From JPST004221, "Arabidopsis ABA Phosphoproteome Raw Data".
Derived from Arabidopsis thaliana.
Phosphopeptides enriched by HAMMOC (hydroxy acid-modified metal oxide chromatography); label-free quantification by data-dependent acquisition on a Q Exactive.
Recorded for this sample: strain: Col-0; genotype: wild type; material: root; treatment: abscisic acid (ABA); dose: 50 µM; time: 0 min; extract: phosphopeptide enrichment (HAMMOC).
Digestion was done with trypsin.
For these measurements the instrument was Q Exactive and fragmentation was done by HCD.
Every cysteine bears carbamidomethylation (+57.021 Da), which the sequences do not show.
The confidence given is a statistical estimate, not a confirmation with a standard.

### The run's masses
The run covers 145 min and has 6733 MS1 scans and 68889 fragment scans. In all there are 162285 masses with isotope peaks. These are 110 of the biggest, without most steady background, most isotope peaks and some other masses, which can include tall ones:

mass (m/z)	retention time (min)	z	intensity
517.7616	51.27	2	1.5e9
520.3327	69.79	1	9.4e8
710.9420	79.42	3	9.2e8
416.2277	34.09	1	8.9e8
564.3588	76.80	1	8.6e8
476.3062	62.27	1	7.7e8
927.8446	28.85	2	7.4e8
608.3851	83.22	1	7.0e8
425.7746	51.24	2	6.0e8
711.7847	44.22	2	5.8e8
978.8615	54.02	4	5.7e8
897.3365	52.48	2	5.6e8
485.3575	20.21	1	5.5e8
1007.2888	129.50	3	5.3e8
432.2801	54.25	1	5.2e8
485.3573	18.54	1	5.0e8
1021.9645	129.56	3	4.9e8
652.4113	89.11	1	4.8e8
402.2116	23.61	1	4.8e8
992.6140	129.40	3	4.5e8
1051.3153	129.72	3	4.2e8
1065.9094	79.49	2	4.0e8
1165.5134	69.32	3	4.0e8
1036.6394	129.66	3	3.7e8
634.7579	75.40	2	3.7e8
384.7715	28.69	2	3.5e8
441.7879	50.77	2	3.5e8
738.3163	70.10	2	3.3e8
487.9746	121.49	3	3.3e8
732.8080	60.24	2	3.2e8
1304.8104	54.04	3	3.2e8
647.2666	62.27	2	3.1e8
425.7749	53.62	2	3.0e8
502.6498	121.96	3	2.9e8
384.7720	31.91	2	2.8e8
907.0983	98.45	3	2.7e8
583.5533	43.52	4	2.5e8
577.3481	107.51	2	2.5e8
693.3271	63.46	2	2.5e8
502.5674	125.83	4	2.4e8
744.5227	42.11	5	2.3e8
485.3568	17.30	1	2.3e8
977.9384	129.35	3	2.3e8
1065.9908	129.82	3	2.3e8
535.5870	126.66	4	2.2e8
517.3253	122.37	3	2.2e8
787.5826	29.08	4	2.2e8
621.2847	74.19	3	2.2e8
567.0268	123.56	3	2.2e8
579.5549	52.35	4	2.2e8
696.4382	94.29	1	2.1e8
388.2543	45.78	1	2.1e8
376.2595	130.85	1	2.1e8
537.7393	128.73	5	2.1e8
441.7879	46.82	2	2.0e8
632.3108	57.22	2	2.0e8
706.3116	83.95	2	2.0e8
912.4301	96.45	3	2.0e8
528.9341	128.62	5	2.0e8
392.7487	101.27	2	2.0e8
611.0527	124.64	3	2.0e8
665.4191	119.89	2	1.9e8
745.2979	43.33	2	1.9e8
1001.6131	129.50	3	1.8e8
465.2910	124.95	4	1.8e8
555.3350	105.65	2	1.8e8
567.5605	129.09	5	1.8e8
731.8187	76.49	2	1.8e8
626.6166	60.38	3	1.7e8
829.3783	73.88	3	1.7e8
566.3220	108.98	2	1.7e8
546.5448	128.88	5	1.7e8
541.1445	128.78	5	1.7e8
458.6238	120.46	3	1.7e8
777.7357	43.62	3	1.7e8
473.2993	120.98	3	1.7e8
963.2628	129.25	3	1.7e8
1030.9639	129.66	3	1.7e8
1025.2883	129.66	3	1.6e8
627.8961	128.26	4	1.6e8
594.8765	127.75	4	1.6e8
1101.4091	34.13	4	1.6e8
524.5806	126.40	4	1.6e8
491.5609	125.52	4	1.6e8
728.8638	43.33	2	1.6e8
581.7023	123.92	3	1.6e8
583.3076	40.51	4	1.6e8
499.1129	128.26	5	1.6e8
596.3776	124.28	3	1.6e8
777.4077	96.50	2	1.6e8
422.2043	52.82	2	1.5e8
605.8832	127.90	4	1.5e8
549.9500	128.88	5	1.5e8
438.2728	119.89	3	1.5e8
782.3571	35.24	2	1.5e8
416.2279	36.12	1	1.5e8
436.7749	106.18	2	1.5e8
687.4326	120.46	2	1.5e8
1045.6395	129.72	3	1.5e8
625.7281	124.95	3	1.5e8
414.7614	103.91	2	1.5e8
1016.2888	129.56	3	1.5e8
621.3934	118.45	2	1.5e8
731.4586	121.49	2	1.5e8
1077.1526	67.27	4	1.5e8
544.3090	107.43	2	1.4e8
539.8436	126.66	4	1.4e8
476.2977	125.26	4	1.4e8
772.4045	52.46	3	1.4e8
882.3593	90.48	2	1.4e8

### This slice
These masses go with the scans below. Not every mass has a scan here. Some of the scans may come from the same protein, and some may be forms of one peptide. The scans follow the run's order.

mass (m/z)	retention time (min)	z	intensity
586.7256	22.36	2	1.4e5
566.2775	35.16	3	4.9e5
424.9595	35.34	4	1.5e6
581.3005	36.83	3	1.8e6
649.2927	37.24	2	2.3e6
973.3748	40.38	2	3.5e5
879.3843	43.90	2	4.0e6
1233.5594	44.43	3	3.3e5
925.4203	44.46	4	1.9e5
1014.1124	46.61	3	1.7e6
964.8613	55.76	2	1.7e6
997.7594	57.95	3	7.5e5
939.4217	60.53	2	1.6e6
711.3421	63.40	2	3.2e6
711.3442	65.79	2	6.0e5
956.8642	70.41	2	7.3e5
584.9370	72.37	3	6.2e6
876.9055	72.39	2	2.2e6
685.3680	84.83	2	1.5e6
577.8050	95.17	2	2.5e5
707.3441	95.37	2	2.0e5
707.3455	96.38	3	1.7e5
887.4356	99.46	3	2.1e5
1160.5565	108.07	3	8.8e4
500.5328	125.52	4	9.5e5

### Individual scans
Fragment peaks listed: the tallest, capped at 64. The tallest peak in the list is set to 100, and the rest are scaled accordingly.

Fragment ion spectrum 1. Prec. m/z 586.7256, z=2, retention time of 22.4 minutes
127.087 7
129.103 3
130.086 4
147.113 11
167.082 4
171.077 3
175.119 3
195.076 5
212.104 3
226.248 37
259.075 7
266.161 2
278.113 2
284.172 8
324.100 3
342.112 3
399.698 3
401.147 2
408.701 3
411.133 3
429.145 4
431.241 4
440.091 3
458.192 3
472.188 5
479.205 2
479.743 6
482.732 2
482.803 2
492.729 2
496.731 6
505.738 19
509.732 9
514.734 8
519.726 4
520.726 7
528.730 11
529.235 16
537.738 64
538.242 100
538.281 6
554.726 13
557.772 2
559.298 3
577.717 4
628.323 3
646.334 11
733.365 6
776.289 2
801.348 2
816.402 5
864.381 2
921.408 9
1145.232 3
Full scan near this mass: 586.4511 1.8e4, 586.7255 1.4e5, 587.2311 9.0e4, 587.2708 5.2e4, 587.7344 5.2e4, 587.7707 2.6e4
Interpreted peaks: y1 = 147.113, y2 = 284.172, y3 = 431.241, y4 = 559.298, y5 = 646.334, y6 = 733.365, b2 = 259.075, b3 = 440.091, y1-H2O = 129.103, y1-NH3 = 130.086, y2-H2O = 266.161, y5-H2O = 628.323, y7-H3PO4 = 816.402, y7-H3PO4²⁺ = 408.701, b2-CH4SO = 195.076, b3-H3PO4 = 342.112, b4-H3PO4 = 429.145, precursor-H3PO4²⁺ = 537.738, precursor-CH4SO²⁺ = 554.726, precursor-H2O²⁺ = 577.717
First choice: (-17.03)-QM(+15.99)T(+79.97)SSQFHK
Chance of being right: 98%
Protein: MAP3K epsilon protein kinase 1 (M3KE1, Q9LJD8) (or a close relative)

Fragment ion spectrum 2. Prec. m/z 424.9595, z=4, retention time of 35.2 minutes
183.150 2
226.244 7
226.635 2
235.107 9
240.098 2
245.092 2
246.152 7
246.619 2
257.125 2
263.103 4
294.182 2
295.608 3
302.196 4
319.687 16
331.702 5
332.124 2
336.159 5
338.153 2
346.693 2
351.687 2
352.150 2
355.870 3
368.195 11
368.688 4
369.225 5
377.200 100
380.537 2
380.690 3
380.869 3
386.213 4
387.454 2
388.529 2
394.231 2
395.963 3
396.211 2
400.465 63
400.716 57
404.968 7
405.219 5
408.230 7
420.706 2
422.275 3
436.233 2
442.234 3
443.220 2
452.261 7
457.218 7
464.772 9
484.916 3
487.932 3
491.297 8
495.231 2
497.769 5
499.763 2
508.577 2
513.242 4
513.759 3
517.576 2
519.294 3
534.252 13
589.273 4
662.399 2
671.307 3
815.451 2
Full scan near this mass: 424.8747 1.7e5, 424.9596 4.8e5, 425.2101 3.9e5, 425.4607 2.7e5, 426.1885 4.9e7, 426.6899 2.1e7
Interpreted peaks: y5 = 534.252, y6 = 671.307, y6²⁺ = 336.159, y9²⁺ = 497.769, b4²⁺ = 295.608, b5²⁺ = 352.150, b7²⁺ = 457.218, b8²⁺ = 513.759, b9³⁺ = 388.529, b13³⁺ = 517.576, b4-H3PO4²⁺ = 246.619, b6-H3PO4²⁺ = 351.687, b7-H3PO4 = 815.451, b7-H3PO4²⁺ = 408.230, b8-H3PO4²⁺ = 464.772, precursor-H3PO4⁴⁺ = 400.465, precursor-NH3⁴⁺ = 420.706, precursor-H3PO4⁴⁺ 13C = 400.716
First choice: HES(+79.97)RLPLLHGSNEK
Chance of being right: 99%
Protein: MAP3K epsilon protein kinase 1 (M3KE1, Q9LJD8)

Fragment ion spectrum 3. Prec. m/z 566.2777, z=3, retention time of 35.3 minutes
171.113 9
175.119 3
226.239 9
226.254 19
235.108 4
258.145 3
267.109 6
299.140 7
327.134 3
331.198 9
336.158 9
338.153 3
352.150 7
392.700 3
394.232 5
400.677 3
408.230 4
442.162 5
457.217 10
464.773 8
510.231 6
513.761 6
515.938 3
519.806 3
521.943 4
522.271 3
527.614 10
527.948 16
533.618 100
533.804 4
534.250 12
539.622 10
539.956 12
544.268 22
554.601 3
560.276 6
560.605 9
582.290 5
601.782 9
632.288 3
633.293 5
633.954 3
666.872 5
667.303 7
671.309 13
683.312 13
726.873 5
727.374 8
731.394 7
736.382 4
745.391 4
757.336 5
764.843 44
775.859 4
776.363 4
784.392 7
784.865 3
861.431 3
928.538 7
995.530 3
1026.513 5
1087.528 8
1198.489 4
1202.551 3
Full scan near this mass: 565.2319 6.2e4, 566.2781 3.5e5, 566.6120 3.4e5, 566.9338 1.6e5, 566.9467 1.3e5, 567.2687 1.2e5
Same neutral mass as scan 2, in a different charge state and at about the same time. The peaks in common include that scan's b5²⁺, b7²⁺, b8²⁺, y5, y6 and y6²⁺.
Interpreted peaks: y5 = 534.250, y6 = 671.309, y6²⁺ = 336.158, y7 = 784.392, y7²⁺ = 392.700, b2 = 267.109, b5²⁺ = 352.150, b6²⁺ = 400.677, b7²⁺ = 457.217, b8 = 1026.513, b8²⁺ = 513.761, b9²⁺ = 582.290, b13²⁺ = 775.859, y2-H2O = 258.145, y12-H3PO4²⁺ = 666.872, y13-H3PO4²⁺ = 731.394, b7-H3PO4²⁺ = 408.230, b8-H3PO4 = 928.538, b8-H3PO4²⁺ = 464.773, b13-H3PO4²⁺ = 726.873, precursor-H3PO4³⁺ = 533.618, precursor-H2O³⁺ = 560.276, precursor-NH3³⁺ = 560.605, b13-H3PO4²⁺ 13C = 727.374, b13²⁺ 13C = 776.363
First choice: HES(+79.97)RLPLLHGSNEK
Chance of being right: 99%
Protein: MAP3K epsilon protein kinase 1 (M3KE1, Q9LJD8)

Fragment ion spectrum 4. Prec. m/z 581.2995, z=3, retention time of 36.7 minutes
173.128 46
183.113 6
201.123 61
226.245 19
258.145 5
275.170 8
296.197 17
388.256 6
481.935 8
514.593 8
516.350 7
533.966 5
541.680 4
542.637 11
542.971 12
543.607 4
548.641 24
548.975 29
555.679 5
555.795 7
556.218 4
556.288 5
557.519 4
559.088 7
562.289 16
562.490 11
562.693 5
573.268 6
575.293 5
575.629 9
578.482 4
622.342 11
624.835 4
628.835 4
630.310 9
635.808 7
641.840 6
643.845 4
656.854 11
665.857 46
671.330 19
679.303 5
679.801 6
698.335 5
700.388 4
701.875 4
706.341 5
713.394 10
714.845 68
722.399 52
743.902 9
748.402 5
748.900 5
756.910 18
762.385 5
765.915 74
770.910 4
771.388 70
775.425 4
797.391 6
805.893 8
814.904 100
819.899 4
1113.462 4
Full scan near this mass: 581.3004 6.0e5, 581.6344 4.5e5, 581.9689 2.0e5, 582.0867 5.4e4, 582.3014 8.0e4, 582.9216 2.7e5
Interpreted peaks: y2 = 275.170, y3 = 388.256, y4 = 516.350, y10²⁺ = 635.808, y11²⁺ = 671.330, y12²⁺ = 714.845, y13²⁺ = 771.388, y13³⁺ = 514.593, y14²⁺ = 814.904, y14³⁺ = 543.607, b2 = 201.123, y2-NH3 = 258.145, y11-H3PO4²⁺ = 622.342, y12-H3PO4²⁺ = 665.857, y13-H3PO4²⁺ = 722.399, y13-H2O²⁺ = 762.385, y14-H3PO4²⁺ = 765.915, y14-H2O²⁺ = 805.893, b2-H2O = 183.113, b3-H2O = 296.197, b12-H3PO4²⁺ = 628.835, a2 = 173.128, precursor-H3PO4³⁺ = 548.641, precursor-H2O³⁺ = 575.293, precursor-NH3³⁺ = 575.629, precursor-H3PO4³⁺ 13C = 548.975
First choice: ISLSANRTS(+79.97)TDKLQK
Chance of being right: 40%
Alternatives: ISLSANRTST(+79.97)DKLQK (40%); ISLSANRT(+79.97)STDKLQK (15%)
Protein: MAP3K epsilon protein kinase 1 (M3KE1, Q9LJD8) (or a close relative)

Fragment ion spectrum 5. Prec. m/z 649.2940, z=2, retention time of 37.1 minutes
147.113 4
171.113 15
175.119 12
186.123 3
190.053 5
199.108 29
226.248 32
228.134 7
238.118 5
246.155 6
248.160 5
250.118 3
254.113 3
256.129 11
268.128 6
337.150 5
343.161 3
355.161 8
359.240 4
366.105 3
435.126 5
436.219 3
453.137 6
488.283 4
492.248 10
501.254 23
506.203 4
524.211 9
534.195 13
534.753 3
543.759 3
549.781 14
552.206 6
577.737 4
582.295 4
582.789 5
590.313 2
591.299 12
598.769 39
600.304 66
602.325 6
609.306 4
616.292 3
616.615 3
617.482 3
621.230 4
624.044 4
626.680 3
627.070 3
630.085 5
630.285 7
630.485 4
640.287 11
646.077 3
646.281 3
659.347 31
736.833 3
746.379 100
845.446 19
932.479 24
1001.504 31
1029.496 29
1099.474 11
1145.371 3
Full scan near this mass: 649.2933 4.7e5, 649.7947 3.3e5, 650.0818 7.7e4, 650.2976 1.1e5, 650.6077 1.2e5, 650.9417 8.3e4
Interpreted peaks: y1 = 175.119, y2 = 246.155, y3 = 359.240, y4 = 488.283, y5 = 602.325, y6 = 659.347, y7 = 746.379, y8 = 845.446, y9 = 932.479, y10 = 1099.474, y11²⁺ = 598.769, b2 = 199.108, b3 = 366.105, b4 = 453.137, b5 = 552.206, y10-H3PO4 = 1001.504, y10-H3PO4²⁺ = 501.254, y11-H3PO4²⁺ = 549.781, b3-H3PO4 = 268.128, b4-H3PO4 = 355.161, b4-H2O = 435.126, b5-H2O = 534.195, b6-H2O = 621.230, a2 = 171.113, a5 = 524.211, precursor-H3PO4²⁺ = 600.304, precursor-H2O²⁺ = 640.287
First choice: TPS(+79.97)SVSGNELAR
Chance of being right: 99%
Protein: MAP3K epsilon protein kinase 1 (M3KE1, Q9LJD8)

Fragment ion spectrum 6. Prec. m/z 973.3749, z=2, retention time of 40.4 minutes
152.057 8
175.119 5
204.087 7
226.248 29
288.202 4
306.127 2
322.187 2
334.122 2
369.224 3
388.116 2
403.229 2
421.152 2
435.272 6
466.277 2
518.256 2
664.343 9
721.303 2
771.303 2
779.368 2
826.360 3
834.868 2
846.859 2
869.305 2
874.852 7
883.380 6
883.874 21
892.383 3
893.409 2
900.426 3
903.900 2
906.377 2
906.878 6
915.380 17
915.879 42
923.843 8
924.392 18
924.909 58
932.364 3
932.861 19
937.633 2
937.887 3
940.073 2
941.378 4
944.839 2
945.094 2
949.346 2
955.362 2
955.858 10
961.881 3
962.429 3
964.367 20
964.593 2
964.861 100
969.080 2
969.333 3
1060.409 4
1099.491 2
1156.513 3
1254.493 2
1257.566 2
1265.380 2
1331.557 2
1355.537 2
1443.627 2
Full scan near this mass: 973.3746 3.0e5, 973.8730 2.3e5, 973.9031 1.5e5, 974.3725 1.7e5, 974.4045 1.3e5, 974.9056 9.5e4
Interpreted peaks: y1 = 175.119, y2 = 322.187, y3 = 435.272, y6 = 664.343, y7 = 779.368, y8 = 893.409, y9 = 1060.409, y11 = 1254.493, y12 = 1355.537, y14²⁺ = 771.303, y9-H3PO4 = 962.429, y10-H3PO4 = 1099.491, y11-H3PO4 = 1156.513, y12-H3PO4 = 1257.566, y14-H3PO4 = 1443.627, b3-NH3 = 388.116, b8-NH3 = 869.305, b9-H3PO4 = 955.362, b11-NH3 = 1265.380, precursor-H3PO4²⁺ = 924.392, precursor-CH4SO²⁺ = 941.378, precursor-H2O²⁺ = 964.367, precursor-NH3²⁺ = 964.861
First choice: QM(+15.99)EGETGHS(+79.97)NDGGDLFR
Chance of being right: 99%
Protein: MAP3K epsilon protein kinase 1 (M3KE1, Q9LJD8)

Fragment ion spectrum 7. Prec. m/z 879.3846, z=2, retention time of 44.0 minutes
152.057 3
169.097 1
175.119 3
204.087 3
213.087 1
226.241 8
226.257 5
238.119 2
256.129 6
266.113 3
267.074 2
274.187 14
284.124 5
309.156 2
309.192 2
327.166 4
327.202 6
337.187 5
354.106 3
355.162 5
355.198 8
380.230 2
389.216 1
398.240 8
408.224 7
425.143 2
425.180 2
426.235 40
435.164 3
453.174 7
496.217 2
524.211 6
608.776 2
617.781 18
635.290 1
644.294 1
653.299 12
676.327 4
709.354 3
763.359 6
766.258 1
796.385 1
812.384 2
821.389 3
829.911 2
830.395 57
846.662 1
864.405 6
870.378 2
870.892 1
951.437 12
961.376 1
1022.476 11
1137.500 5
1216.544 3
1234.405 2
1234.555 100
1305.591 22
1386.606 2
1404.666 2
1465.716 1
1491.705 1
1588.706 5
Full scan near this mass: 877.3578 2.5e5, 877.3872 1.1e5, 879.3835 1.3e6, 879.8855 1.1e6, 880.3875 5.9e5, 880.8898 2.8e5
Interpreted peaks: y1 = 175.119, y2 = 274.187, y3 = 389.216, y6 = 676.327, y7 = 763.359, y8 = 864.405, y9 = 951.437, y10 = 1022.476, y11 = 1137.500, y12 = 1234.555, y12²⁺ = 617.781, y13 = 1305.591, y13²⁺ = 653.299, y14 = 1404.666, y15 = 1491.705, b2 = 267.074, b3 = 354.106, b4 = 453.174, b5 = 524.211, y12-H2O = 1216.544, y12-H2O²⁺ = 608.776, y13-H2O²⁺ = 644.294, b2-H3PO4 = 169.097, b3-H3PO4 = 256.129, b4-H3PO4 = 355.198, b4-H2O = 435.164, b5-H3PO4 = 426.235, b8-H3PO4 = 709.354, b9-H3PO4 = 796.385, b15-H3PO4 = 1386.606, a4 = 425.180, a5 = 496.217, precursor-H3PO4²⁺ = 830.395, precursor-H2O²⁺ = 870.378, int(PD) = 213.087, int(APD) = 284.124, int(APDA) = 355.162, int(S(+79.97)SVA) = 425.143
First choice: VS(+79.97)SVAPDASTSGTEDVR
Chance of being right: 98%
Protein: MAP3K epsilon protein kinase 1 (M3KE1, Q9LJD8)

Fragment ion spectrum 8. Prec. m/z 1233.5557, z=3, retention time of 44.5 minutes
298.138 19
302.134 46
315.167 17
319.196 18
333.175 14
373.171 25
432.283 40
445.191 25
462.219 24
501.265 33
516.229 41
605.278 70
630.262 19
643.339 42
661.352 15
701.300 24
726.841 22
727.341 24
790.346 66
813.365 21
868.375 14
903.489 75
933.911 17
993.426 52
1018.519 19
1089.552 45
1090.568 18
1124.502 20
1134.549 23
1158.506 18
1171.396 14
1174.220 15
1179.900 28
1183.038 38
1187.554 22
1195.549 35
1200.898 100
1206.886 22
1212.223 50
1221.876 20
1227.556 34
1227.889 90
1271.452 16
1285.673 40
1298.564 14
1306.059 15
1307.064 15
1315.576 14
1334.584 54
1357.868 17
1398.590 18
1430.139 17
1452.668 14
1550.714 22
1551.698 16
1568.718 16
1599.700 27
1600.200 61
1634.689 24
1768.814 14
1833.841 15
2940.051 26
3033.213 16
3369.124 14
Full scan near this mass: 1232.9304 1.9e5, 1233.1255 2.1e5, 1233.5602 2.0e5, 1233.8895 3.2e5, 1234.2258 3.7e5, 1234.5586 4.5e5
Interpreted peaks: y3 = 319.196, y4 = 432.283, y6 = 661.352, y9 = 903.489, y10 = 1018.519, y11 = 1089.552, y13 = 1285.673, y13²⁺ = 643.339, y14 = 1452.668, y14²⁺ = 726.841, y18²⁺ = 933.911, y23²⁺ = 1183.038, y31²⁺ = 1599.700, b4 = 373.171, b5 = 501.265, b12 = 1187.554, b13 = 1334.584, b27²⁺ = 1398.590, y17-NH3²⁺ = 868.375, y31-H3PO4²⁺ = 1550.714, b3-H2O = 298.138, b23-H3PO4²⁺ = 1158.506, precursor-H3PO4³⁺ = 1200.898, precursor-CH4SO³⁺ = 1212.223, precursor-H2O³⁺ = 1227.556, precursor-NH3³⁺ = 1227.889, int(EGK) = 315.167, y14²⁺ 13C = 727.341, y31²⁺ 13C = 1600.200
First choice: VSEGKPNEASTSM(+15.99)PTSNVNQGDS(+79.97)PVADGGKNDLATK
Chance of being right: 90%
Protein: MAP3K epsilon protein kinase 1 (M3KE1, Q9LJD8)

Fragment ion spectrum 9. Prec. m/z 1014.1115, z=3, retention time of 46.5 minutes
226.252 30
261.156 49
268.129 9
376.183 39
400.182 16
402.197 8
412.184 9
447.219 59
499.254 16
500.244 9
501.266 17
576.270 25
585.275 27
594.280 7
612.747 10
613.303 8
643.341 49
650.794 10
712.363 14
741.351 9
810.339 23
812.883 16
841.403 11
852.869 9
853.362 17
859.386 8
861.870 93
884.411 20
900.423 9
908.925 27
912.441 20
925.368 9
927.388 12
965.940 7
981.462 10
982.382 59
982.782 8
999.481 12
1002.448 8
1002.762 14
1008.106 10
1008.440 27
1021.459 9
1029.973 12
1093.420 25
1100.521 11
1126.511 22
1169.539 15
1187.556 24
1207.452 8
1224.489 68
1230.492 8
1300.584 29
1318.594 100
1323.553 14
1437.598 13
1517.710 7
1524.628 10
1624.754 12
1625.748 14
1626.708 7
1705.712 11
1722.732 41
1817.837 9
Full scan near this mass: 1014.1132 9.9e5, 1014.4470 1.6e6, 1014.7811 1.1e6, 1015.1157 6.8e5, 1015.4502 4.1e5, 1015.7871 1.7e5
Interpreted peaks: y3 = 261.156, y4 = 376.183, y5 = 447.219, y7 = 643.341, y8 = 810.339, y9 = 925.368, y10 = 982.382, y12 = 1224.489, y12²⁺ = 612.747, y13 = 1323.553, y14 = 1437.598, y15 = 1524.628, y17 = 1722.732, y17²⁺ = 861.870, y18²⁺ = 927.388, b5 = 501.266, b7 = 712.363, b8 = 841.403, b9 = 912.441, b10 = 999.481, b10²⁺ = 500.244, b11 = 1100.521, b12 = 1187.556, b12²⁺ = 594.280, b13 = 1318.594, b17²⁺ = 859.386, b18²⁺ = 908.925, b19²⁺ = 965.940, b20²⁺ = 1029.973, y10-H3PO4 = 884.411, y11-NH3 = 1093.420, y12-H3PO4 = 1126.511, y12-NH3 = 1207.452, y17-H3PO4 = 1624.754, y17-NH3 = 1705.712, y17-H3PO4²⁺ = 812.883, y17-H2O²⁺ = 852.869, y17-NH3²⁺ = 853.362, b12-H2O = 1169.539, b12-H2O²⁺ = 585.275, b13-H2O = 1300.584, b13-H2O²⁺ = 650.794, b20-NH3²⁺ = 1021.459, precursor-H2O³⁺ = 1008.106, precursor-NH3³⁺ = 1008.440, int(PTSN) = 400.182, int(SEGK) = 402.197, int(PNEA) = 412.184, int(PTSNV) = 499.254, y17-H3PO4 13C = 1625.748
First choice: VSEGKPNEASTSMPTSNVNQGDS(+79.97)PVADGGK
Chance of being right: 99%
Protein: MAP3K epsilon protein kinase 1 (M3KE1, Q9LJD8)

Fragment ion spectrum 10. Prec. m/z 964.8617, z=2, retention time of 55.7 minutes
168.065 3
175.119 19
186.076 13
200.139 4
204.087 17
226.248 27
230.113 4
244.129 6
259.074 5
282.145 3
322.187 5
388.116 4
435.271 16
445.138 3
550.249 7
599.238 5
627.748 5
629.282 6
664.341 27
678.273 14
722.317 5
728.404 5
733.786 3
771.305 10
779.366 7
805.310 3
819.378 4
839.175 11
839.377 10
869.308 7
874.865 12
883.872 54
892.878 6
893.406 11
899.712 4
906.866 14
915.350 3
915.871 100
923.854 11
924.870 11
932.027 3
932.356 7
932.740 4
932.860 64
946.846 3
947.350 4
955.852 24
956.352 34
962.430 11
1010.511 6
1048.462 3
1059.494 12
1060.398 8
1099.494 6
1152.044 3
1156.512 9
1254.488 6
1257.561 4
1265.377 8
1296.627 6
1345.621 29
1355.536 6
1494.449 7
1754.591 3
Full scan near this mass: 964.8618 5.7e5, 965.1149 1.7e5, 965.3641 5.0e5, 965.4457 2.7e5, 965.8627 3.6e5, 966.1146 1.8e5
Relative to scan 6, the neutral mass is about 17.03 Da lighter. Recurring here: that scan's y2, y3, y6, y7, y8, y11, y12 and y14²⁺.
Interpreted peaks: y1 = 175.119, y2 = 322.187, y3 = 435.271, y6 = 664.341, y7 = 779.366, y8 = 893.406, y10²⁺ = 599.238, y11 = 1254.488, y11²⁺ = 627.748, y12 = 1355.536, y12²⁺ = 678.273, y14²⁺ = 771.305, b2 = 259.074, b3 = 388.116, b4 = 445.138, b8 = 869.308, b11 = 1265.377, b14 = 1494.449, b16 = 1754.591, y9-H3PO4 = 962.430, y10-H3PO4 = 1099.494, y10-H3PO4²⁺ = 550.249, y11-H3PO4 = 1156.512, y12-H3PO4 = 1257.561, y12-H3PO4²⁺ = 629.282, y13-H2O²⁺ = 733.786, y14-H3PO4²⁺ = 722.317, b8-CH4SO = 805.310, precursor-H3PO4²⁺ = 915.871, precursor-CH4SO²⁺ = 932.860, precursor-H2O²⁺ = 955.852, precursor-NH3²⁺ = 956.352
First choice: (-17.03)-QM(+15.99)EGETGHS(+79.97)NDGGDLFR
Chance of being right: 99%
Protein: MAP3K epsilon protein kinase 1 (M3KE1, Q9LJD8)

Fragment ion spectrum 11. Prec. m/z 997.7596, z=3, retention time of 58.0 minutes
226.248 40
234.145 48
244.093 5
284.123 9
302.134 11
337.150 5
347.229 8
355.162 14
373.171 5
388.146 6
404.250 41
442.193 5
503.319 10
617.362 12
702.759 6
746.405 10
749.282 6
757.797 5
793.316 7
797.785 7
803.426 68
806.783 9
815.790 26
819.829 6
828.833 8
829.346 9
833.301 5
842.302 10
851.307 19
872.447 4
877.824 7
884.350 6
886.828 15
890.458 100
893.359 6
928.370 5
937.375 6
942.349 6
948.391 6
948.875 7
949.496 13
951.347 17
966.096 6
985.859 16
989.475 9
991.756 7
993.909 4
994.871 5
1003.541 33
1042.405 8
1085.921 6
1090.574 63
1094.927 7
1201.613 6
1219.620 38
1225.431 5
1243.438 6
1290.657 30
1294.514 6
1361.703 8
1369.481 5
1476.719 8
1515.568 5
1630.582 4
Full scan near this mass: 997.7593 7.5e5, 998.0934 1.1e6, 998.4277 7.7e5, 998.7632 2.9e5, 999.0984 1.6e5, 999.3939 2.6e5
Interpreted peaks: y2 = 234.145, y3 = 347.229, y4 = 404.250, y5 = 503.319, y6 = 617.362, y7 = 746.405, y8 = 803.426, y9 = 890.458, y10 = 1003.541, y11 = 1090.574, y12 = 1219.620, y13 = 1290.657, y14 = 1361.703, y15 = 1476.719, b3 = 302.134, b4 = 373.171, b8 = 884.350, b11 = 1243.438, b15 = 1630.582, b15²⁺ = 815.790, b16²⁺ = 851.307, b17²⁺ = 886.828, b18²⁺ = 951.347, b19²⁺ = 994.871, b21²⁺ = 1094.927, b25²⁺ = 1294.514, y9-H2O = 872.447, y12-H2O = 1201.613, b3-H2O = 284.123, b4-H2O = 355.162, b5-H3PO4 = 442.193, b11-H2O = 1225.431, b13-H2O = 1369.481, b14-H2O²⁺ = 749.282, b15-H2O²⁺ = 806.783, b16-H2O²⁺ = 842.302, b17-H2O²⁺ = 877.824, b18-H2O²⁺ = 942.349, b19-H2O²⁺ = 985.859, b20-H2O²⁺ = 1042.405, b21-H2O²⁺ = 1085.921, precursor-H2O³⁺ = 991.756, int(QD) = 244.093, int(GSQD) = 388.146
First choice: EATAS(+79.97)SEKDDEGSQDAAESLSGENVGISK
Chance of being right: 50%
Alternatives: EATASS(+79.97)EKDDEGSQDAAESLSGENVGISK (45%)
Protein: MAP3K epsilon protein kinase 1 (M3KE1, Q9LJD8)

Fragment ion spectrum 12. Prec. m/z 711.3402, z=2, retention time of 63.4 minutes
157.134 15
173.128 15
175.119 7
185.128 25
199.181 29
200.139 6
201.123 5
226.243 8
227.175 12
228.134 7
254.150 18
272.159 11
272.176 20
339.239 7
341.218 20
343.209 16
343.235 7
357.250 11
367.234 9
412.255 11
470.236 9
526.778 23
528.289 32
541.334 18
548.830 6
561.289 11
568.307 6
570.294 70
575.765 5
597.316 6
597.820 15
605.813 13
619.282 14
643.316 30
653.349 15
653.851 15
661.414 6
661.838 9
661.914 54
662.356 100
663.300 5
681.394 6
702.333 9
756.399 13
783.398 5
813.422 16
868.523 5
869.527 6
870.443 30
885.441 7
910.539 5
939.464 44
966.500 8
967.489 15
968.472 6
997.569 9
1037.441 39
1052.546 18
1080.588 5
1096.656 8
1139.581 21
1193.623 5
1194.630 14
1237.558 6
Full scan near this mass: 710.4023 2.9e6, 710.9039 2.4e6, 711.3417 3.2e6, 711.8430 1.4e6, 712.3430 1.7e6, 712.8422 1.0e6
Interpreted peaks: y1 = 175.119, y3 = 343.209, y5 = 528.289, y6 = 643.316, y7 = 756.399, y8 = 813.422, y9 = 870.443, y10 = 1037.441, y11²⁺ = 575.765, y12 = 1237.558, y12²⁺ = 619.282, b2 = 185.128, b3 = 272.159, y10-H3PO4 = 939.464, y10-H3PO4²⁺ = 470.236, y11-H3PO4²⁺ = 526.778, y12-H3PO4 = 1139.581, y12-H3PO4²⁺ = 570.294, y13-H3PO4²⁺ = 605.813, b3-H2O = 254.150, b4-H2O = 367.234, b7-H3PO4 = 568.307, b8-H3PO4 = 681.394, b12-H3PO4 = 1052.546, a2 = 157.134, precursor-H3PO4²⁺ = 662.356, precursor-H2O²⁺ = 702.333, int(SI-CO) = 173.128, int(SI) = 201.123, int(GGL) = 228.134
First choice: LASIS(+79.97)GGLDGQAPR
Chance of being right: 99%
Protein: MAP3K epsilon protein kinase 1 (M3KE1, Q9LJD8)

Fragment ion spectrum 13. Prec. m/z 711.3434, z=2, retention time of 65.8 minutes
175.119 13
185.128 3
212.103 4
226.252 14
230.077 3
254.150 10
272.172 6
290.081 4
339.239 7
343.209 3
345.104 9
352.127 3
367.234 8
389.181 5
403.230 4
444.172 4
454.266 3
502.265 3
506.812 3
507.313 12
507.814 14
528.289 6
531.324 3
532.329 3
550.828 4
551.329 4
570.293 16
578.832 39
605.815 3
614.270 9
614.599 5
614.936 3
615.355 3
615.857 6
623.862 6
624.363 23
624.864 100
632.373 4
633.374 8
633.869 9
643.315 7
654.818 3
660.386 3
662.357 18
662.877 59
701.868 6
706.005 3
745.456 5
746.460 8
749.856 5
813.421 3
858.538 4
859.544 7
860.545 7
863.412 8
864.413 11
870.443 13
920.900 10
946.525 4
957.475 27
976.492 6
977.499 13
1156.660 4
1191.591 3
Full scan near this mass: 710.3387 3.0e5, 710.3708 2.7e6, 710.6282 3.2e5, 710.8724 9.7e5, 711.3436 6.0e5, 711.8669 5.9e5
The same precursor as scan 12, but 2 min later. A modification may sit on another residue here, which would move the fragments between the two sites. Recurring here: that scan's b2, y1, y3, y5, y6, y8 and y9.
Interpreted peaks: y1 = 175.119, y2 = 272.172, y3 = 343.209, y5 = 528.289, y6 = 643.315, y8 = 813.421, y9 = 870.443, y10 = 957.475, b2 = 185.128, b3 = 352.127, y12-H3PO4²⁺ = 570.293, y13-H3PO4²⁺ = 605.815, b3-H3PO4 = 254.150, b4-H3PO4 = 367.234, b5-H3PO4 = 454.266, precursor-H3PO4²⁺ = 662.357
First choice: LAS(+79.97)ISGGLDGQAPR
Chance of being right: 99%
Protein: MAP3K epsilon protein kinase 1 (M3KE1, Q9LJD8)

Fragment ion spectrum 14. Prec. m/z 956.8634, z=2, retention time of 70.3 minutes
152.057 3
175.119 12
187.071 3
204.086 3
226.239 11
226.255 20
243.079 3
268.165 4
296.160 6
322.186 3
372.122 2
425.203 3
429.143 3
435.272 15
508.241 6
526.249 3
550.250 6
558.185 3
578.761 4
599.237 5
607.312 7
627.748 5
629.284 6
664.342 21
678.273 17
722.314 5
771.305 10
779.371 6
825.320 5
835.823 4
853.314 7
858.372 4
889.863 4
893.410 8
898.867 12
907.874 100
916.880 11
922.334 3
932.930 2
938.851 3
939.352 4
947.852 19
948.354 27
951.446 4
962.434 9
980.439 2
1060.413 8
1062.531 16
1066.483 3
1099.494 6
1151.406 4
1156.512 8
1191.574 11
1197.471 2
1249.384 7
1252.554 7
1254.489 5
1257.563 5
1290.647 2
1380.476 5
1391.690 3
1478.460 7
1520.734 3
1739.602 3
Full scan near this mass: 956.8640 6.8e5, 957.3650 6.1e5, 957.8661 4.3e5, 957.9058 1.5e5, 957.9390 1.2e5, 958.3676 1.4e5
Relative to scan 10, the neutral mass is about 16.00 Da lighter. The peaks in common include that scan's y6, y7, y8, y10²⁺, y11, y11²⁺, y12²⁺ and y14²⁺. Moved by the same mass: scan 10's b2 to 243.079, b3 to 372.122, b4 to 429.143, b8 to 853.314, b11 to 1249.384.
Interpreted peaks: y1 = 175.119, y2 = 322.186, y3 = 435.272, y5 = 607.312, y6 = 664.342, y7 = 779.371, y8 = 893.410, y9 = 1060.413, y10 = 1197.471, y10²⁺ = 599.237, y11 = 1254.489, y11²⁺ = 627.748, y12²⁺ = 678.273, y14²⁺ = 771.305, y15²⁺ = 835.823, b2 = 243.079, b3 = 372.122, b4 = 429.143, b5 = 558.185, b8 = 853.314, b11 = 1249.384, b14 = 1478.460, y9-H3PO4 = 962.434, y10-H3PO4 = 1099.494, y10-H3PO4²⁺ = 550.250, y11-H3PO4 = 1156.512, y11-H3PO4²⁺ = 578.761, y12-H3PO4 = 1257.563, y12-H3PO4²⁺ = 629.284, y14-H3PO4²⁺ = 722.314, b9-H3PO4 = 922.334, b11-H3PO4 = 1151.406, b14-H3PO4 = 1380.476, a8 = 825.320, precursor-H3PO4²⁺ = 907.874, precursor-H2O²⁺ = 947.852, precursor-NH3²⁺ = 948.354, int(EG) = 187.071
First choice: (-17.03)-QMEGETGHS(+79.97)NDGGDLFR
Chance of being right: 99%
Protein: MAP3K epsilon protein kinase 1 (M3KE1, Q9LJD8)

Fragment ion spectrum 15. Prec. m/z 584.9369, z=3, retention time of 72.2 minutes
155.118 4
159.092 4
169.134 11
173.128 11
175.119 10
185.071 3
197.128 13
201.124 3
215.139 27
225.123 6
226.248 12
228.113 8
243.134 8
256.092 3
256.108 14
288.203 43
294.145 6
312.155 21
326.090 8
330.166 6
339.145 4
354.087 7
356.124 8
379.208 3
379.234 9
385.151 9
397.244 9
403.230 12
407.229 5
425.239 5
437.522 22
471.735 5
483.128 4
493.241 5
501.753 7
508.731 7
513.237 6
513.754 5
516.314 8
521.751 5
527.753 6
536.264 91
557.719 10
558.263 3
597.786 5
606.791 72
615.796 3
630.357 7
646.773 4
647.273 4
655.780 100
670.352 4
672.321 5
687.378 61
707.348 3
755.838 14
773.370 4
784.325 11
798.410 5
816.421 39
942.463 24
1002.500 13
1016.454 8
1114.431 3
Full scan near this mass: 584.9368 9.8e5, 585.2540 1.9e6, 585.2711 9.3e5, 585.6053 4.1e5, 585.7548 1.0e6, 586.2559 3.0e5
Interpreted peaks: y1 = 175.119, y3 = 379.208, y9 = 1114.431, y9²⁺ = 557.719, y11²⁺ = 655.780, y13²⁺ = 755.838, b2 = 243.134, b3 = 330.166, y6-H3PO4 = 672.321, y7-H3PO4 = 773.370, y9-H3PO4 = 1016.454, y9-H3PO4²⁺ = 508.731, y10-H3PO4²⁺ = 558.263, y11-H3PO4²⁺ = 606.791, y11-H2O²⁺ = 646.773, y11-NH3²⁺ = 647.273, b2-H2O = 225.123, b3-H2O = 312.155, b4-H2O = 425.239, a2 = 215.139, int(SIPV) = 397.244
First choice: ELSIPVDQTSHS(+79.97)FGR
Chance of being right: 50%
Alternatives: ELSIPVDQTS(+79.97)HSFGR (45%)
Protein: MAP3K epsilon protein kinase 1 (M3KE1, Q9LJD8)

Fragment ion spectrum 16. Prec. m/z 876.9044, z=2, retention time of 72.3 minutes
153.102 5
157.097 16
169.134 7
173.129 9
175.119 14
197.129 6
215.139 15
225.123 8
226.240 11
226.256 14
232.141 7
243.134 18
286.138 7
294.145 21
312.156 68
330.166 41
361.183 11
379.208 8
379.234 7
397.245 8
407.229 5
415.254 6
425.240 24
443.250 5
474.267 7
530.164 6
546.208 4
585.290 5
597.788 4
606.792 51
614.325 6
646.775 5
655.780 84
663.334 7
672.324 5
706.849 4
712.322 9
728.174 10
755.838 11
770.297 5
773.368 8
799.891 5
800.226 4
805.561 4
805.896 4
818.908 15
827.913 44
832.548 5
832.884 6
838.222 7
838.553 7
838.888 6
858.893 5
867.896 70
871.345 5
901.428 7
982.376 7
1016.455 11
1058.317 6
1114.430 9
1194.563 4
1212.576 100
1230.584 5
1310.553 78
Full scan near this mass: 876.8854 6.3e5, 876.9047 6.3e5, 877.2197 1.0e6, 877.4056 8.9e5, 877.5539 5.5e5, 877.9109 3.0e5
Interpreted peaks: y1 = 175.119, y2 = 232.141, y3 = 379.208, y4 = 546.208, y6 = 770.297, y7 = 871.345, y9 = 1114.430, y11 = 1310.553, y11²⁺ = 655.780, y12²⁺ = 712.322, y13²⁺ = 755.838, b2 = 243.134, b3 = 330.166, b4 = 443.250, y5-H3PO4 = 585.290, y6-H3PO4 = 672.324, y7-H3PO4 = 773.368, y8-H3PO4 = 901.428, y8-NH3 = 982.376, y9-H3PO4 = 1016.455, y11-H3PO4 = 1212.576, y11-H3PO4²⁺ = 606.792, y11-H2O²⁺ = 646.775, y12-H3PO4²⁺ = 663.334, y13-H3PO4²⁺ = 706.849, b2-H2O = 225.123, b3-H2O = 312.156, b4-H2O = 425.240, a2 = 215.139, a4 = 415.254, precursor-H3PO4²⁺ = 827.913, precursor-H2O²⁺ = 867.896, int(PV-CO) = 169.134, int(PV) = 197.129, int(SIPV) = 397.245
First choice: ELSIPVDQTSHS(+79.97)FGR
Chance of being right: 95%
Protein: MAP3K epsilon protein kinase 1 (M3KE1, Q9LJD8)

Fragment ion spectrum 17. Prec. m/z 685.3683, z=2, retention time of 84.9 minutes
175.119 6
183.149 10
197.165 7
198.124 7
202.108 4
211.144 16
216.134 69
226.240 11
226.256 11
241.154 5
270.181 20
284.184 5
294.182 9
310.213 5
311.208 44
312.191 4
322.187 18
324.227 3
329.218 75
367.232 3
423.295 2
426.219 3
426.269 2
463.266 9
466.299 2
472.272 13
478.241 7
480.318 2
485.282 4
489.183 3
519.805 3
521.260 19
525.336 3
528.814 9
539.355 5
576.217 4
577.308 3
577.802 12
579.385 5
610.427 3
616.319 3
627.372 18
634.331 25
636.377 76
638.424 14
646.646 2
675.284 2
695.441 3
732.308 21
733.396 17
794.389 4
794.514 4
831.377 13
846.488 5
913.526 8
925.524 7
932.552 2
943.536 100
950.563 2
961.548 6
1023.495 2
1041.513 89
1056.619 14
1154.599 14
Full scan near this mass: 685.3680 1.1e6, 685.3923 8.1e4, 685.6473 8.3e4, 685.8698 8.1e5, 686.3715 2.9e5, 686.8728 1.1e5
Interpreted peaks: y1 = 175.119, y2 = 322.187, y3 = 489.183, y4 = 576.217, y5 = 675.284, y6 = 732.308, y7 = 831.377, y9 = 1041.513, y9²⁺ = 521.260, y10 = 1154.599, y10²⁺ = 577.802, b2 = 216.134, b3 = 329.218, b4 = 426.269, b5 = 539.355, b6 = 638.424, b7 = 695.441, b8 = 794.514, y4-H3PO4 = 478.241, y5-H3PO4 = 577.308, y6-H3PO4 = 634.331, y7-H3PO4 = 733.396, y8-H3PO4 = 846.488, y9-H3PO4 = 943.536, y9-H2O = 1023.495, y9-H3PO4²⁺ = 472.272, y10-H3PO4 = 1056.619, y10-H3PO4²⁺ = 528.814, b2-H2O = 198.124, b3-H2O = 311.208, b3-NH3 = 312.191, b10-H3PO4 = 950.563, a6 = 610.427, precursor-H3PO4²⁺ = 636.377, int(LP-CO) = 183.149, int(LP) = 211.144, int(LVG) = 270.181, int(PLV) = 310.213, int(LPL) = 324.227, int(PLVG) = 367.232, int(LPLV) = 423.295, int(PLVGV) = 466.299
First choice: SKLPLVGVSS(+79.97)FR
Chance of being right: 90%
Alternatives: SKLPLVGVS(+79.97)SFR (5%)
Protein: MAP3K epsilon protein kinase 1 (M3KE1, Q9LJD8)

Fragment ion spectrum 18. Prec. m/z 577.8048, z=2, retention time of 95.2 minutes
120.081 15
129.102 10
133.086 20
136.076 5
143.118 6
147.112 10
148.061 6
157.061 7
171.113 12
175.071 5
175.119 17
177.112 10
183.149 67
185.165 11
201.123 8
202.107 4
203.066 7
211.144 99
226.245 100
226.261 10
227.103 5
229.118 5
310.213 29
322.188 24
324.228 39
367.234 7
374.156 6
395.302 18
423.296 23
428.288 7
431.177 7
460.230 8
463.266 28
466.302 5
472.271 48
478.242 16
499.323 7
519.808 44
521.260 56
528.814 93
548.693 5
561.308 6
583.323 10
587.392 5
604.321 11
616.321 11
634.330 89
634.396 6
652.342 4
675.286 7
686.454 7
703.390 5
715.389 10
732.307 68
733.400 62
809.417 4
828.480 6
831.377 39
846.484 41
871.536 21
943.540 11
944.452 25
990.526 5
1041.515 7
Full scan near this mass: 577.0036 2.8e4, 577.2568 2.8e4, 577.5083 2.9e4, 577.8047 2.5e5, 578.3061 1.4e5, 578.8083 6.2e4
Relative to scan 17, the neutral mass is about 215.13 Da lighter. Recurring here: that scan's y1, y2, y5, y6, y7, y9 and y9²⁺. Moved by the same mass: that scan's b4 to 211.144 (b2 here), b5 to 324.228 (b3 here), b6 to 423.296 (b4 here).
Interpreted peaks: y1 = 175.119, y2 = 322.188, y5 = 675.286, y6 = 732.307, y7 = 831.377, y8 = 944.452, y9 = 1041.515, y9²⁺ = 521.260, b2 = 211.144, b3 = 324.228, b4 = 423.296, y4-H3PO4 = 478.242, y6-H3PO4 = 634.330, y7-H3PO4 = 733.400, y8-H3PO4 = 846.484, y9-H3PO4 = 943.540, y9-H3PO4²⁺ = 472.271, a2 = 183.149, a4 = 395.302, precursor-H3PO4²⁺ = 528.814, int(PLV) = 310.213, int(PLVG) = 367.234, int(PLVGV) = 466.302, imm. F = 120.081
First choice: LPLVGVSS(+79.97)FR
Chance of being right: 60%
Alternatives: LPLVGVS(+79.97)SFR (40%)
Protein: MAP3K epsilon protein kinase 1 (M3KE1, Q9LJD8)

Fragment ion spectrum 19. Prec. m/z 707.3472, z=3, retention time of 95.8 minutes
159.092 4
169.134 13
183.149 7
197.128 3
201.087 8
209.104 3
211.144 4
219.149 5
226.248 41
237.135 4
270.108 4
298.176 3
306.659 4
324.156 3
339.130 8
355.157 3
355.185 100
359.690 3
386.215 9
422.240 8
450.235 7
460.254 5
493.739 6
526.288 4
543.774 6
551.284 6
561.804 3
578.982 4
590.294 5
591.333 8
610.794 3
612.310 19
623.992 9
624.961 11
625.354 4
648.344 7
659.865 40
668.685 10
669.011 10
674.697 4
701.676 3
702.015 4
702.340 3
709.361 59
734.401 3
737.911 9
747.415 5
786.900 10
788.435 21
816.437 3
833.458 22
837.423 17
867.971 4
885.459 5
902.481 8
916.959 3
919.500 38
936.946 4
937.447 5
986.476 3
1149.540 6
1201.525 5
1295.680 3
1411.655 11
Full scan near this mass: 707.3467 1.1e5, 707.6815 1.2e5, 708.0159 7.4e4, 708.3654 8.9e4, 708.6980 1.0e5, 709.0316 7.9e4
Interpreted peaks: y4 = 386.215, y6 = 612.310, y6²⁺ = 306.659, y7 = 709.361, y7²⁺ = 355.185, y9 = 919.500, y9²⁺ = 460.254, y14²⁺ = 734.401, y16²⁺ = 833.458, y17²⁺ = 916.959, b2 = 201.087, b11 = 1201.525, b13 = 1411.655, y9-NH3 = 902.481, y17-H3PO4²⁺ = 867.971, b3-H2O = 270.108, int(VP-CO) = 169.134, int(PI-CO) = 183.149, int(VP) = 197.128, int(AH) = 209.104, int(PI) = 211.144, int(HV) = 237.135, int(PPE) = 324.156, int(PTQLAH) = 648.344
First choice: (+42.01)-ASSS(+79.97)PTQLAHVPIPPEPGGR
Chance of being right: 90%
Protein: 3'-5' exonuclease domain-containing protein / K homology domain-containing protein / KH domain-containing protein (At2g25910, A0A654EXC5)

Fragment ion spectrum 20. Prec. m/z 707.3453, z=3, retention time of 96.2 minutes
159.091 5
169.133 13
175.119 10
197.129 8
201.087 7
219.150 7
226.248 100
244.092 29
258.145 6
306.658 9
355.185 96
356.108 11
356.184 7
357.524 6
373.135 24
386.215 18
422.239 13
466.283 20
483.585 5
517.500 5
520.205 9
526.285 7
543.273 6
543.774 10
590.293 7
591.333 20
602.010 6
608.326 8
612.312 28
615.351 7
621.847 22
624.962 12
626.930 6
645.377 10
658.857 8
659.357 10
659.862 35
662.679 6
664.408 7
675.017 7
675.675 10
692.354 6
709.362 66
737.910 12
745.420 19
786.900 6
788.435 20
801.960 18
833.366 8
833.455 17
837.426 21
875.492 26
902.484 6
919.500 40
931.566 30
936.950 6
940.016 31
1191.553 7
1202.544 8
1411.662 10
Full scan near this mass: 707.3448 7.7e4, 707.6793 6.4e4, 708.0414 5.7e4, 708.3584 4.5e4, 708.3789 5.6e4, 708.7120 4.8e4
Same precursor as scan 19 and at about the same time. Recurring here: that scan's b13, y4, y6, y6²⁺, y7, y7²⁺, y9 and y16²⁺.
Interpreted peaks: y1 = 175.119, y4 = 386.215, y6 = 612.312, y6²⁺ = 306.658, y7 = 709.362, y7²⁺ = 355.185, y9 = 919.500, y16²⁺ = 833.455, b2 = 201.087, b13 = 1411.662
First choice: (+42.01)-ASSS(+79.97)PTQLAHVPIPPEPGGR
Chance of being right: 75%
Alternatives: (+42.01)-ASS(+79.97)SPTQLAHVPIPPEPGGR (10%)
Protein: 3'-5' exonuclease domain-containing protein / K homology domain-containing protein / KH domain-containing protein (At2g25910, A0A654EXC5)

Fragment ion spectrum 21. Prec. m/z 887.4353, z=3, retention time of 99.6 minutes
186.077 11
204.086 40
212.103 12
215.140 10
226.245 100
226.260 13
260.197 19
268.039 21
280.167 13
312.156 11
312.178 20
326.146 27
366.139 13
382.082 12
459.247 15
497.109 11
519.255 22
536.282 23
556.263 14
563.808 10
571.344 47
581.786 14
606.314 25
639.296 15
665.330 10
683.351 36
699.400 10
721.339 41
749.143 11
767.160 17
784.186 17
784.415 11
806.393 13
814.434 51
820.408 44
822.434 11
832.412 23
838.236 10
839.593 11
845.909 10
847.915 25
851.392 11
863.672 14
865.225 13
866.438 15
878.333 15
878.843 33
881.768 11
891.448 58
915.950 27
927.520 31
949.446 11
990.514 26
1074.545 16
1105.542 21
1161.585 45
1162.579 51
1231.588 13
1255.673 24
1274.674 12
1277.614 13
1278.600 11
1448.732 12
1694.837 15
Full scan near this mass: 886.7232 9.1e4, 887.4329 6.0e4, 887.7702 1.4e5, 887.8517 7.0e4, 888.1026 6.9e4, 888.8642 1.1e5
Interpreted peaks: y2 = 260.197, y5 = 571.344, y6 = 699.400, y7 = 814.434, y8 = 927.520, y9 = 1074.545, y10 = 1161.585, y11 = 1274.674, y13 = 1448.732, b2 = 212.103, b3 = 326.146, b5 = 536.282, b6 = 683.351, b5-NH3 = 519.255, precursor-NH3³⁺ = 881.768, int(PDV) = 312.156, y10 13C = 1162.579
First choice: PNNPIFGQNETSSLSM(+15.99)IDQPDVLK
Chance of being right: 99%
Protein: MAP3K epsilon protein kinase 1 (M3KE1, Q9LJD8)

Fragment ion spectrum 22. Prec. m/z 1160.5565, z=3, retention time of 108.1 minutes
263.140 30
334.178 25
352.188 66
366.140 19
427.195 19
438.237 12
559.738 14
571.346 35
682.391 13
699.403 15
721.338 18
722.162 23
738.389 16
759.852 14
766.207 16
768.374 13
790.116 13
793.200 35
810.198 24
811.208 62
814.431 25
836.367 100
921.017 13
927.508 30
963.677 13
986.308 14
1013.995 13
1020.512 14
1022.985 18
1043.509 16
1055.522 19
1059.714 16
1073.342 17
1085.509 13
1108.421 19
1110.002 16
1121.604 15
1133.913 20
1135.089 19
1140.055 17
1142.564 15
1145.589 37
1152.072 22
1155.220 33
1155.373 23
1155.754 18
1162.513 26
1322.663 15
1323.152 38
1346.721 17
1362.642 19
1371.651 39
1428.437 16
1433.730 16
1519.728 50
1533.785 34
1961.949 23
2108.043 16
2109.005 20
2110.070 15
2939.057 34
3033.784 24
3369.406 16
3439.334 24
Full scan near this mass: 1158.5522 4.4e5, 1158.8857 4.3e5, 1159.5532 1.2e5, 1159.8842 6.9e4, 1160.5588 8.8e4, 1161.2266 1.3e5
Relative to scan 21, this peptide measures about 819.36 Da heavier. Recurring here: scan 21's y5, y6, y7 and y8.
Interpreted peaks: y5 = 571.346, y6 = 699.403, y7 = 814.431, y8 = 927.508, y10 = 1145.589, y14 = 1533.785, y18 = 1961.949, y19 = 2109.005, y24²⁺ = 1322.663, b6 = 721.338, b7 = 836.367, b12 = 1371.651, b13²⁺ = 759.852, b7-H3PO4 = 738.389
First choice: VRS(+79.97)GQLDPNNPIFGQNETSSLSMIDQPDVLK
Chance of being right: 90%
Protein: MAP3K epsilon protein kinase 1 (M3KE1, Q9LJD8)

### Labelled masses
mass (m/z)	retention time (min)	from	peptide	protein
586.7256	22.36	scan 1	(-17.03)-QM(+15.99)T(+79.97)SSQFHK	M3KE1 (or a close relative)
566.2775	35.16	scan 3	HES(+79.97)RLPLLHGSNEK	M3KE1
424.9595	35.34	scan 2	HES(+79.97)RLPLLHGSNEK	M3KE1
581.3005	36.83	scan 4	ISLSANRTS(+79.97)TDKLQK (site uncertain)	M3KE1 (or a close relative)
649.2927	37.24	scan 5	TPS(+79.97)SVSGNELAR	M3KE1
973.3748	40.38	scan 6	QM(+15.99)EGETGHS(+79.97)NDGGDLFR	M3KE1
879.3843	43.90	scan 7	VS(+79.97)SVAPDASTSGTEDVR	M3KE1
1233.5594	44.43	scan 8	VSEGKPNEASTSM(+15.99)PTSNVNQGDS(+79.97)PVADGGKNDLATK	M3KE1
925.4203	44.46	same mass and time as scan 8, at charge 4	VSEGKPNEASTSM(+15.99)PTSNVNQGDS(+79.97)PVADGGKNDLATK	M3KE1
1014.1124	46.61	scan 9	VSEGKPNEASTSMPTSNVNQGDS(+79.97)PVADGGK	M3KE1
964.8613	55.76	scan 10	(-17.03)-QM(+15.99)EGETGHS(+79.97)NDGGDLFR	M3KE1
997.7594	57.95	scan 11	EATAS(+79.97)SEKDDEGSQDAAESLSGENVGISK (site uncertain)	M3KE1
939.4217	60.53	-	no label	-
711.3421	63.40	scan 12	LASIS(+79.97)GGLDGQAPR	M3KE1
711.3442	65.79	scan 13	LAS(+79.97)ISGGLDGQAPR	M3KE1
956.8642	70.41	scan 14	(-17.03)-QMEGETGHS(+79.97)NDGGDLFR	M3KE1
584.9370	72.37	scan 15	ELSIPVDQTSHS(+79.97)FGR (site uncertain)	M3KE1
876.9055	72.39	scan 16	ELSIPVDQTSHS(+79.97)FGR	M3KE1
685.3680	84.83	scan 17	SKLPLVGVSS(+79.97)FR (site uncertain)	M3KE1
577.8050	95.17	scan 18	LPLVGVSS(+79.97)FR (site uncertain)	M3KE1
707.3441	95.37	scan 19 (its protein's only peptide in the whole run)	(+42.01)-ASSS(+79.97)PTQLAHVPIPPEPGGR	3'-5' exonuclease domain-containing protein / K homology domain-containing protein / KH domain-containing protein (A0A654EXC5) (rests on one peptide)
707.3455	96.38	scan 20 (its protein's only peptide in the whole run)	(+42.01)-ASSS(+79.97)PTQLAHVPIPPEPGGR (site uncertain)	3'-5' exonuclease domain-containing protein / K homology domain-containing protein / KH domain-containing protein (A0A654EXC5) (rests on one peptide)
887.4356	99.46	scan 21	PNNPIFGQNETSSLSM(+15.99)IDQPDVLK	M3KE1
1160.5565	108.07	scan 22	VRS(+79.97)GQLDPNNPIFGQNETSSLSMIDQPDVLK	M3KE1
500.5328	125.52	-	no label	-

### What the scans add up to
- Scans 1, 2, 3, 4, 5, 6, 7, 8, 9, 10, 11, 12, 13, 14, 15, 16, 17, 18, 21 and 22: 15 peptides of MAP3K epsilon protein kinase 1 (M3KE1, Q9LJD8). These scans cover residues 4-12, 296-324, 329-340, 423-437, 450-461, 481-516, 525-541, 772-816, 853-869, 874-888 and 937-950 of its 1368 residues. 2 of the peptides could also come from a close relative.